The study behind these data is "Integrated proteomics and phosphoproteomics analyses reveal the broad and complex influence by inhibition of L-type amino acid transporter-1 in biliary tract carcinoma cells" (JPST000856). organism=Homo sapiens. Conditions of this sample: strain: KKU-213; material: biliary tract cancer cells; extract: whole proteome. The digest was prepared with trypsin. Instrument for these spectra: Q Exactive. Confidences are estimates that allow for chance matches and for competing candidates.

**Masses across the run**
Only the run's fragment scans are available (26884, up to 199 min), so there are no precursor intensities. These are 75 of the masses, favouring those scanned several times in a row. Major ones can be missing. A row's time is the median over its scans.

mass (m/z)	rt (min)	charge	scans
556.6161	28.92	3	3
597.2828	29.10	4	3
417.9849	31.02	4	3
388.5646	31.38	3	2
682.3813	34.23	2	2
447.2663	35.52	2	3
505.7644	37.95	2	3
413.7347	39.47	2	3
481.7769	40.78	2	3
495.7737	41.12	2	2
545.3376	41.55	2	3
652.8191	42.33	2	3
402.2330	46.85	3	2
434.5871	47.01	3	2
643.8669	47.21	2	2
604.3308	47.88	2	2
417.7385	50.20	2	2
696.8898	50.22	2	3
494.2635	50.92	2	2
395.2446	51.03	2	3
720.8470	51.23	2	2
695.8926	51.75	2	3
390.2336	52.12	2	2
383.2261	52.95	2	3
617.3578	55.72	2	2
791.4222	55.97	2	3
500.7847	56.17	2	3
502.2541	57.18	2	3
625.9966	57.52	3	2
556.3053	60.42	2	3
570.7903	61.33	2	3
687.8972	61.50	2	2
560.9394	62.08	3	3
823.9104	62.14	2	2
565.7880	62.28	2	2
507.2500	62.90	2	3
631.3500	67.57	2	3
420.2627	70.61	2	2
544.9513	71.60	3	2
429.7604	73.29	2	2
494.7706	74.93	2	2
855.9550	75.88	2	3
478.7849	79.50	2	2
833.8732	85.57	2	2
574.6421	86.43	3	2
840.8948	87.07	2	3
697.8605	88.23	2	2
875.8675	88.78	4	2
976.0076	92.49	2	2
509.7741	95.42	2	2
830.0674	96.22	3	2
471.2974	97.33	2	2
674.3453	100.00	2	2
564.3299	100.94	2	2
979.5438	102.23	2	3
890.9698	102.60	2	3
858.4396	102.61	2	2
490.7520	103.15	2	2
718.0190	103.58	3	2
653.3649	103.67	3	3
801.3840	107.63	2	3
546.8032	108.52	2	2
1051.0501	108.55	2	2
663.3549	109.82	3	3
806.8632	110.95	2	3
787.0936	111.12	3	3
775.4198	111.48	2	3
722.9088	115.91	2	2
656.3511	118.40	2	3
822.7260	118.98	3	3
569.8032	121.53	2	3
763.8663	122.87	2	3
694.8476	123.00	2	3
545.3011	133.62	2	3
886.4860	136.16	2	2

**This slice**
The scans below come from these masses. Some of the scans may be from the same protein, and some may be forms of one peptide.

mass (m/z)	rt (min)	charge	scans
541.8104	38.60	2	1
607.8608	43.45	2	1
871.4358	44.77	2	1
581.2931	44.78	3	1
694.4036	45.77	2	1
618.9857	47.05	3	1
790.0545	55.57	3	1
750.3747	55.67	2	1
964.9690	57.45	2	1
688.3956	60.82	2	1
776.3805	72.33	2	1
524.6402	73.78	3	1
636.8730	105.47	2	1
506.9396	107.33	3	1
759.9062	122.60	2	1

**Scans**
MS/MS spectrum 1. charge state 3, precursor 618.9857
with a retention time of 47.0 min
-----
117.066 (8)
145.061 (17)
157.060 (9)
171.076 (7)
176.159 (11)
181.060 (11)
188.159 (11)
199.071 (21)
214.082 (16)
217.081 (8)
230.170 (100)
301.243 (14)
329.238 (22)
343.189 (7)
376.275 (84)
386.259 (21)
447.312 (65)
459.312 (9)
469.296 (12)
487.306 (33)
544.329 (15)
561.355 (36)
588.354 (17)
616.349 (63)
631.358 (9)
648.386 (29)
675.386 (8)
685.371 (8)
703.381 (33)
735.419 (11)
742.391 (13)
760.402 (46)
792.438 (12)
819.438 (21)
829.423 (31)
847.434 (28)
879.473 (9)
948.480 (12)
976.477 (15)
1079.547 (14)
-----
Candidate: (tmt)-VGTESGSESGSSNAK(tmt)
Estimated confidence: 99%
Peak labels: int SG-CO (117.066) | int SG (145.061) | int ES-H2O (199.071) | int ES (217.081) | cleaved tag (230.170) | a1 (301.243) | b1 (329.238) | y1 (376.275) | b2 (386.259) | y2 (447.312) | a3 (459.312) | b3-H2O (469.296) | b3 (487.306) | y3-NH3 (544.329) | y3 (561.355) | a4 (588.354) | b4 (616.349) | y4-NH3 (631.358) | y4 (648.386) | a5 (675.386) | b5-H2O (685.371) | b5 (703.381) | y5 (735.419) | b6-H2O (742.391) | b6 (760.402) | y6 (792.438) | a7 (819.438) | b7-H2O (829.423) | b7 (847.434) | y7 (879.473) | a8 (948.480) | b8 (976.477)

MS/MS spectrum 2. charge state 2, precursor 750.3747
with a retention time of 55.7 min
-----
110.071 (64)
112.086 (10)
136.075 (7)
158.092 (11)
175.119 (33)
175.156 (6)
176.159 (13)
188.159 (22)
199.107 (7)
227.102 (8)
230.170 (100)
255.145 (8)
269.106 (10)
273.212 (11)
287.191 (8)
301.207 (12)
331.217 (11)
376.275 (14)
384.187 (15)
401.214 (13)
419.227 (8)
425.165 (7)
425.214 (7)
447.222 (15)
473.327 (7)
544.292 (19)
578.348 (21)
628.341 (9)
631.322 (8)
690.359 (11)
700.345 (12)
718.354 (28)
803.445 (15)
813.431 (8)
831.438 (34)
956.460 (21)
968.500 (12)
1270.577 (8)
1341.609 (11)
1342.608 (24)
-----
Candidate: (tmt)-AQDSSLHMPER
Estimated confidence: 99%
Peak labels: H immonium (110.071) | R-NH3 immonium (112.086) | y1-NH3 (158.092) | y1 (175.119) | int PE-CO (199.107) | int PE (227.102) | cleaved tag (230.170) | int HM (269.106) | a1 (273.212) | b1 (301.207) | y3-NH3 (384.187) | y3 (401.214) | int SSLH (425.214) | b3 (544.292) | b4 (631.322) | a5 (690.359) | b5-H2O (700.345) | b5 (718.354) | a6 (803.445) | b6-H2O (813.431) | b6 (831.438) | y8 (956.460) | b7 (968.500)

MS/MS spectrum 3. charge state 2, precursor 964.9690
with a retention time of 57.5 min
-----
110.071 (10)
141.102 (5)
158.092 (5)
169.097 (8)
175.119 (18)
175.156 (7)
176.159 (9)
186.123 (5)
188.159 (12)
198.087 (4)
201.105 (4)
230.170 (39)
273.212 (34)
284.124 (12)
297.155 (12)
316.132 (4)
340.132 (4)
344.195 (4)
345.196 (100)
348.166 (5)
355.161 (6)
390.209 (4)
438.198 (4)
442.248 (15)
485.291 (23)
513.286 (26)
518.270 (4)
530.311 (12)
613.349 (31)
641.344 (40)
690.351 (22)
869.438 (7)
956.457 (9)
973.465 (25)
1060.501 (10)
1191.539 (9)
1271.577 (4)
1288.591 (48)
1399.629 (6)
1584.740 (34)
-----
Candidate: (tmt)-DPAQPMSPGEATQSGAR
Estimated confidence: 99%
Peak labels: int PA-CO (141.102) | y1-NH3 (158.092) | int PA (169.097) | y1 (175.119) | cleaved tag (230.170) | int PGE (284.124) | int PAQ (297.155) | int PMS (316.132) | b1 (345.196) | int PGEA (355.161) | y4 (390.209) | b2 (442.248) | a3 (485.291) | b3 (513.286) | y5 (518.270) | a4 (613.349) | b4 (641.344) | y7 (690.351) | b6 (869.438) | y10 (973.465) | y11 (1060.501) | y12 (1191.539) | y13 (1288.591) | y14-NH3 (1399.629) | y16 (1584.740)

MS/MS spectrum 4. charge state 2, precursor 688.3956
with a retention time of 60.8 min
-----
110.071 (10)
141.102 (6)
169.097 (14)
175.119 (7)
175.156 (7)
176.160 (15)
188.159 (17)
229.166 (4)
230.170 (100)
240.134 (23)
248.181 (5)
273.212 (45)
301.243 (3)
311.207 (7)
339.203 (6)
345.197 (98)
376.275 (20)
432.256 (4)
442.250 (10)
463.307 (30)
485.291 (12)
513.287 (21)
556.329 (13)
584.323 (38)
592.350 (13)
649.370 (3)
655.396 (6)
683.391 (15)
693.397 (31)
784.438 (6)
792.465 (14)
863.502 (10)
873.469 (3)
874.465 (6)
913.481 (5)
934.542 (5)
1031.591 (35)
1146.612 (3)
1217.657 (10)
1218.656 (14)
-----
Candidate: (tmt)-DPAAVTESK(tmt)
Estimated confidence: 99%
Peak labels: int PA-CO (141.102) | int PA (169.097) | cleaved tag (230.170) | int PAA (240.134) | int PAAV (339.203) | b1 (345.197) | y1 (376.275) | y6++ (432.256) | b2 (442.250) | y2 (463.307) | a3 (485.291) | b3 (513.287) | a4 (556.329) | b4 (584.323) | y3 (592.350) | a5 (655.396) | b5 (683.391) | y4 (693.397) | b6 (784.438) | y5 (792.465) | y6 (863.502) | b7 (913.481) | y7 (934.542) | y8 (1031.591)

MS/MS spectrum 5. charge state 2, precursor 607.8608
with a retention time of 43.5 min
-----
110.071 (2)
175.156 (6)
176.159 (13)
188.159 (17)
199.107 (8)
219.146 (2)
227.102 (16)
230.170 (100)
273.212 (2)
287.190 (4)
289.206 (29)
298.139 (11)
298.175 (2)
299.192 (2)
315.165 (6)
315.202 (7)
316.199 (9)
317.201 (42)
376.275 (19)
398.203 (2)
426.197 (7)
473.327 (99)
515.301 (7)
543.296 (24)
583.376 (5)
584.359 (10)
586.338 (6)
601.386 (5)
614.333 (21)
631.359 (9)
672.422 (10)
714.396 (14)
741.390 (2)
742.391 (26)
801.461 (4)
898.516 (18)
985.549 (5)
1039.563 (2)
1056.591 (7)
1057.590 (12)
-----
Candidate: (tmt)-SPEAQPK(tmt)
Estimated confidence: 99%
Peak labels: int PE-CO (199.107) | int PE (227.102) | cleaved tag (230.170) | a1 (289.206) | int PEA (298.139) | b1 (317.201) | y1 (376.275) | int PEAQ (426.197) | y2 (473.327) | a3 (515.301) | b3 (543.296) | y3-H2O (583.376) | y3-NH3 (584.359) | a4 (586.338) | y3 (601.386) | b4 (614.333) | y4 (672.422) | a5 (714.396) | b5 (742.391) | y5 (801.461) | y6 (898.516)

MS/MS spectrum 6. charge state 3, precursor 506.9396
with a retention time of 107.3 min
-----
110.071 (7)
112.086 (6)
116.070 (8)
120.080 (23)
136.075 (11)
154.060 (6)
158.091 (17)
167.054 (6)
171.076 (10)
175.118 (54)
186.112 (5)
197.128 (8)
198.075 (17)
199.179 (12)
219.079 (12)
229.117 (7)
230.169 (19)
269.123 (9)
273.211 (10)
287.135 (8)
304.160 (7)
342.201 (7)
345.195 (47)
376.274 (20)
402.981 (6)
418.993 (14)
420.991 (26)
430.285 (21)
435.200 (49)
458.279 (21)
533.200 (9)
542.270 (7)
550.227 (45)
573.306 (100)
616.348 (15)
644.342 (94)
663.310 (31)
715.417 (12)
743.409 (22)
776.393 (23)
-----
Candidate: (tmt)-DIN(deam)AVLIDMER
Estimated confidence: 99%
Peak labels: R-NH3 immonium (112.086) | y1-NH3 (158.091) | y1 (175.118) | int IN(deam) (229.117) | cleaved tag (230.169) | y2-NH3 (287.135) | y2 (304.160) | int LID (342.201) | b1 (345.195) | a2 (430.285) | y3 (435.200) | b2 (458.279) | y4-NH3 (533.200) | y4 (550.227) | b3 (573.306) | a4 (616.348) | b4 (644.342) | y5 (663.310) | a5 (715.417) | b5 (743.409) | y6 (776.393)

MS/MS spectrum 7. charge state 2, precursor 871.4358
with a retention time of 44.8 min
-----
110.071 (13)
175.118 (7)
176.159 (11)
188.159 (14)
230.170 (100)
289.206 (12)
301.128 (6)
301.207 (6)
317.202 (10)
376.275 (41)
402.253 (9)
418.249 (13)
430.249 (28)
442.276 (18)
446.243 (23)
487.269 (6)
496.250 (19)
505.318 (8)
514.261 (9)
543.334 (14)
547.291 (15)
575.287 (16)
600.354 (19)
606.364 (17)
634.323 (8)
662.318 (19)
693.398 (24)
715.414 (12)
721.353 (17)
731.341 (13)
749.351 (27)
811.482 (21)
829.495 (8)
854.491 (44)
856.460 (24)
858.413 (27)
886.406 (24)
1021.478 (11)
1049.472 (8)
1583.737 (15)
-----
Candidate: (tmt)-SEESSHYSTEK(tmt)
Estimated confidence: 99%
Peak labels: H immonium (110.071) | cleaved tag (230.170) | a1 (289.206) | int HY (301.128) | b1 (317.202) | y1 (376.275) | a2 (418.249) | b2 (446.243) | y2 (505.318) | a3 (547.291) | b3 (575.287) | y3 (606.364) | a4 (634.323) | b4 (662.318) | y4 (693.398) | a5 (721.353) | b5-H2O (731.341) | b5 (749.351) | y5 (856.460) | a6 (858.413) | b6 (886.406) | a7 (1021.478) | b7 (1049.472)

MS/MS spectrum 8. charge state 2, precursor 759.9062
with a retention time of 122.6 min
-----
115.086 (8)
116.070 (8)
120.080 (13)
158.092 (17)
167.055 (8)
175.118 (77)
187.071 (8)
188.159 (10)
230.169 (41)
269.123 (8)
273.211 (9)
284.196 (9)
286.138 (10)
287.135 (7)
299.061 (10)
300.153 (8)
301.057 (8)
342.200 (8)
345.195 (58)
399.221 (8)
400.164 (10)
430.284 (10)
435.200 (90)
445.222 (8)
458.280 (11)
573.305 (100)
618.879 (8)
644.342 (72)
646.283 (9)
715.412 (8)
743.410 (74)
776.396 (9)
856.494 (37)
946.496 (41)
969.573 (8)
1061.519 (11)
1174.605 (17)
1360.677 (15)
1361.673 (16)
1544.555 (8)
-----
The same neutral mass as scan 6, at another charge, but 15 min later. Shared peaks include that scan's b1, b2, b3, b4, b5, y1, y3 and y6.
Candidate: (tmt)-DIN(deam)AVLIDMER
Estimated confidence: 99%
Peak labels: y1-NH3 (158.092) | y1 (175.118) | int N(deam)A (187.071) | cleaved tag (230.169) | int AVL (284.196) | int N(deam)AV (286.138) | y2-NH3 (287.135) | int IN(deam)A (300.153) | int LID (342.200) | b1 (345.195) | int IN(deam)AV (399.221) | a2 (430.284) | y3 (435.200) | b2 (458.280) | b3 (573.305) | b4 (644.342) | y5-NH3 (646.283) | a5 (715.412) | b5 (743.410) | y6 (776.396) | b6 (856.494) | y8 (946.496) | b7 (969.573) | y9 (1061.519) | y10 (1174.605)

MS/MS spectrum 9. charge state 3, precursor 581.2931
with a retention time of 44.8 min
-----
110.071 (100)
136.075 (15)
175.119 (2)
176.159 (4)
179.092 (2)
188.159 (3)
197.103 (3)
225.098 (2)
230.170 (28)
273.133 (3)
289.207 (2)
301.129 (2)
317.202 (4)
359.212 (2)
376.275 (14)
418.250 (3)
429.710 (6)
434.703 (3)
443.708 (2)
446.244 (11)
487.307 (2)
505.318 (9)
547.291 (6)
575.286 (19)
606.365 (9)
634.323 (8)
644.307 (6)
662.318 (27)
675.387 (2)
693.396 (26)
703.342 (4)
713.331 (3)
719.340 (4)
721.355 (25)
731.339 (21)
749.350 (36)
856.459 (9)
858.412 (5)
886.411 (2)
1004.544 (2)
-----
Same neutral mass as scan 7, in a different charge state and at about the same time. Recurring here: scan 7's b4, b5, b6, y1, y2, y3, y4 and y5.
Candidate: (tmt)-SEESSHYSTEK(tmt)
Estimated confidence: 99%
Peak labels: H immonium (110.071) | Y immonium (136.075) | int SH-CO (197.103) | int SH (225.098) | cleaved tag (230.170) | int HY-CO (273.133) | a1 (289.207) | int HY (301.129) | b1 (317.202) | y1 (376.275) | a2 (418.250) | b6-H2O++ (434.703) | b6++ (443.708) | b2 (446.244) | y2-H2O (487.307) | y2 (505.318) | a3 (547.291) | b3 (575.286) | y3 (606.365) | a4 (634.323) | b4-H2O (644.307) | b4 (662.318) | y4-H2O (675.387) | y4 (693.396) | y10++ (713.331) | a5 (721.355) | b5-H2O (731.339) | b5 (749.350) | y5 (856.459) | a6 (858.412) | b6 (886.411)

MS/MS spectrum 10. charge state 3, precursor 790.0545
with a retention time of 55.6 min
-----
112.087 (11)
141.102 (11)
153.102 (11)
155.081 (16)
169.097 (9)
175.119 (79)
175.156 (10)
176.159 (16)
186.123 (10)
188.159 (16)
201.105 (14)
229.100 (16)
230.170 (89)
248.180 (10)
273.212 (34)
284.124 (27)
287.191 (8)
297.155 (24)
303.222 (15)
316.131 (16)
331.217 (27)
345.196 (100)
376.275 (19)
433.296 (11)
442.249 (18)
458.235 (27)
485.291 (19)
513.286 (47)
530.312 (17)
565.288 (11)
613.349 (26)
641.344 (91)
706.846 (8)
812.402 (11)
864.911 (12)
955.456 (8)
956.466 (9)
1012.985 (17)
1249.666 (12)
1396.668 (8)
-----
Relative to scan 3, this peptide measures about 439.22 Da heavier. Shared peaks include scan 3's b1, b2, b3, b4 and y1.
Candidate: (tmt)-DPAQPMSPGEATQSGARPADR
Estimated confidence: 90%
Peak labels: R-NH3 immonium (112.087) | int PA-CO (141.102) | int PG (155.081) | int PA (169.097) | y1 (175.119) | int PM-CO (201.105) | int PM (229.100) | cleaved tag (230.170) | int PGE (284.124) | int PAQ (297.155) | int PMS (316.131) | b1 (345.196) | b2 (442.249) | y4 (458.235) | a3 (485.291) | b3 (513.286) | y11++ (565.288) | a4 (613.349) | b4 (641.344) | y14++ (706.846) | y8-NH3 (812.402) | b7 (956.466)

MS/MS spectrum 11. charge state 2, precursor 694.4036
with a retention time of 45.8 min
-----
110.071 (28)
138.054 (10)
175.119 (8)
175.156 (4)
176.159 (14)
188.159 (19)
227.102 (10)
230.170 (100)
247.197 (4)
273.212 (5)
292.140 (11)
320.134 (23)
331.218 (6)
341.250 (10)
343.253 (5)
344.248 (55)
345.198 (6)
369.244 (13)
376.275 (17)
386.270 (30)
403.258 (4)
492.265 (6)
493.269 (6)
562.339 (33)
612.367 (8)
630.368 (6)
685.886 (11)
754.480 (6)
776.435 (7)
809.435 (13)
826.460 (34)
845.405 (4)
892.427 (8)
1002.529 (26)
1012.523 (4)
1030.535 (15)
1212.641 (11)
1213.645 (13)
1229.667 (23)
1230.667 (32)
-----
Candidate: (tmt)-RPEVDGEK(tmt)
Estimated confidence: 95%
Peak labels: cleaved tag (230.170) | y1 (376.275) | b1 (386.270) | y3 (562.339) | b3 (612.367) | p-NH3++ (685.886) | y5 (776.435) | b5-NH3 (809.435) | b5 (826.460) | y7 (1002.529) | b7 (1012.523)

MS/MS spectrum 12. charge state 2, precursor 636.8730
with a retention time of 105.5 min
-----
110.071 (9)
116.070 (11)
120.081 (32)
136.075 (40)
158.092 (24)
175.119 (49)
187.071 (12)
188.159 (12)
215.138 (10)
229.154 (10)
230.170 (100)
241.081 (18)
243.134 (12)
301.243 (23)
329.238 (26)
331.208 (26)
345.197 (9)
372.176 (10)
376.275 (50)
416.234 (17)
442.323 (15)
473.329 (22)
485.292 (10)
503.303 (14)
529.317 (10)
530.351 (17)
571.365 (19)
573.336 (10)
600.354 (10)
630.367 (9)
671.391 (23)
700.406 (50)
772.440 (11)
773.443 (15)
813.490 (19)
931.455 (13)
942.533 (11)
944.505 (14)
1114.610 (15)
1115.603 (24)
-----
Candidate: (tmt)-VLEELEGVR
Estimated confidence: 99%
Peak labels: y1-NH3 (158.092) | y1 (175.119) | cleaved tag (230.170) | a1 (301.243) | b1 (329.238) | y3 (331.208) | int LEE (372.176) | b2 (442.323) | b3 (571.365) | y5 (573.336) | b4 (700.406) | b5 (813.490) | b6 (942.533) | y8 (944.505)

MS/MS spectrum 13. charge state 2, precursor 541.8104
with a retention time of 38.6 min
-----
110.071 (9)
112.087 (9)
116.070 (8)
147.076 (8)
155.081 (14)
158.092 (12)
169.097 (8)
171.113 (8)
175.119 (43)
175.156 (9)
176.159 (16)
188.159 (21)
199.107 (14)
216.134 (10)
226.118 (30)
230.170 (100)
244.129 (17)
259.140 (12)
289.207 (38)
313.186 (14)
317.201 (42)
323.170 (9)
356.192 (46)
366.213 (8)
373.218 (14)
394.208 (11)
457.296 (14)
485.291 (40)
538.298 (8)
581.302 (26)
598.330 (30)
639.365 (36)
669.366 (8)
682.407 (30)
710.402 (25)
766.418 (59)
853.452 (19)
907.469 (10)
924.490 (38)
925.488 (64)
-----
Candidate: (tmt)-SPAPGAPTR
Estimated confidence: 99%
Peak labels: R-NH3 immonium (112.087) | int PG (155.081) | y1-NH3 (158.092) | int PA (169.097) | int PT-CO (171.113) | y1 (175.119) | int PT (199.107) | int APG (226.118) | cleaved tag (230.170) | y2-NH3 (259.140) | a1 (289.207) | b1 (317.201) | int PAPG (323.170) | y3-NH3 (356.192) | y3 (373.218) | int PAPGA (394.208) | a3 (457.296) | b3 (485.291) | y6-NH3 (581.302) | y6 (598.330) | b5 (639.365) | y7 (669.366) | a6 (682.407) | b6 (710.402) | y8 (766.418)

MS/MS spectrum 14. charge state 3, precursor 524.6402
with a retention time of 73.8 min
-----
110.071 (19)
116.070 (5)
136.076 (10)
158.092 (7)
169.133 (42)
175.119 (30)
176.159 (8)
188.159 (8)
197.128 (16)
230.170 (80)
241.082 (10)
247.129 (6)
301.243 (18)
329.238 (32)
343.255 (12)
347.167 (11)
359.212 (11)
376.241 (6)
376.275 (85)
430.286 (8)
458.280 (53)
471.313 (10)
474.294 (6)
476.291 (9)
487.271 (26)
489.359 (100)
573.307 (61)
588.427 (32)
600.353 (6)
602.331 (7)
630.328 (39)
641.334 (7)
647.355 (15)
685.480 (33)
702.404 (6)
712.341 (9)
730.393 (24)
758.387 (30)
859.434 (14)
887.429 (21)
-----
Candidate: (tmt)-VEN(deam)GQEPVIK(tmt)
Estimated confidence: 99%
Peak labels: int PV-CO (169.133) | int PV (197.128) | cleaved tag (230.170) | a1 (301.243) | b1 (329.238) | y1 (376.275) | a2 (430.286) | b2 (458.280) | y2 (489.359) | b3 (573.307) | y3 (588.427) | a4 (602.331) | b4 (630.328) | y4 (685.480) | a5 (730.393) | b5 (758.387) | a6 (859.434) | b6 (887.429)

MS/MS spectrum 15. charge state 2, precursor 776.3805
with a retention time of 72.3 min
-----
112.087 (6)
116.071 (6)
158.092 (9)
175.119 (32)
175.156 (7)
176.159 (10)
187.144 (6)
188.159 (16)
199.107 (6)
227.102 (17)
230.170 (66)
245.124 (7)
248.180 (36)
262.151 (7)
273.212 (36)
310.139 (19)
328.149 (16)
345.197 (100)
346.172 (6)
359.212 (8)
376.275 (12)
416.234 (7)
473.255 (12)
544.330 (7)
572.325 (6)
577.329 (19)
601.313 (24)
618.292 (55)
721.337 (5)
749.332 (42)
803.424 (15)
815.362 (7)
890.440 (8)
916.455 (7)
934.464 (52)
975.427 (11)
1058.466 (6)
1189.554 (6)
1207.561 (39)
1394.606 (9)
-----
Candidate: (tmt)-N(deam)ASDMPETITSR
Estimated confidence: 99%
Peak labels: R-NH3 immonium (112.087) | y1-NH3 (158.092) | y1 (175.119) | int PE-CO (199.107) | int PE (227.102) | cleaved tag (230.170) | y2-NH3 (245.124) | y2 (262.151) | int PET-H2O (310.139) | int PET (328.149) | b1 (345.197) | y3-NH3 (346.172) | b2 (416.234) | y5 (577.329) | b4 (618.292) | a5 (721.337) | b5 (749.332) | y7 (803.424) | y8-H2O (916.455) | y8 (934.464) | b7 (975.427) | b8-H2O (1058.466) | b9 (1189.554) | y11 (1207.561)

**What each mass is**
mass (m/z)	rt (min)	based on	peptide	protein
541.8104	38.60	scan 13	(tmt)-SPAPGAPTR	MYBBP1A
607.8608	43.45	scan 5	(tmt)-SPEAQPK(tmt)	ADAR
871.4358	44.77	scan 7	(tmt)-SEESSHYSTEK(tmt)	ADAR
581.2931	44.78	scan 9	(tmt)-SEESSHYSTEK(tmt)	ADAR
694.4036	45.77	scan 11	(tmt)-RPEVDGEK(tmt)	MRPS28
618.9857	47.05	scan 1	(tmt)-VGTESGSESGSSNAK(tmt)	MRPS28
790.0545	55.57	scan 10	(tmt)-DPAQPMSPGEATQSGARPADR	MYBBP1A
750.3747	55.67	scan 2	(tmt)-AQDSSLHMPER	MYBBP1A
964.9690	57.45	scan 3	(tmt)-DPAQPMSPGEATQSGAR	MYBBP1A
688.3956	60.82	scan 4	(tmt)-DPAAVTESK(tmt)	HM13
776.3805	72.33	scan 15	(tmt)-N(deam)ASDMPETITSR	HM13
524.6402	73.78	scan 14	(tmt)-VEN(deam)GQEPVIK(tmt)	ADAR
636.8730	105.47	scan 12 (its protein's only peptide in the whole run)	(tmt)-VLEELEGVR	PI4KA (rests on one peptide)
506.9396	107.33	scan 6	(tmt)-DIN(deam)AVLIDMER	ADAR
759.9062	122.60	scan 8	(tmt)-DIN(deam)AVLIDMER	ADAR

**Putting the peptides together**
- Scans 1 and 11: 2 peptides of Small ribosomal subunit protein bS1m (MRPS28, Q9Y2Q9). These scans cover residues 29-43 and 126-133 of its 187 residues.
- Scans 2, 3, 10 and 13: 4 peptides of Myb-binding protein 1A (MYBBP1A, Q9BQG0). These scans cover residues 5-25, 433-443 and 1232-1240 of its 1328 residues.
- Scans 4 and 15: 2 peptides of Signal peptide peptidase (HM13, Q8TCT9). These scans cover residues 62-73 and 353-361 of its 377 residues.
- Scans 5, 6, 7, 8, 9 and 14: 4 peptides of Double-stranded RNA-specific adenosine deaminase (ADAR, P55265). These scans cover residues 329-339, 409-418, 581-591 and 825-831 of its 1226 residues.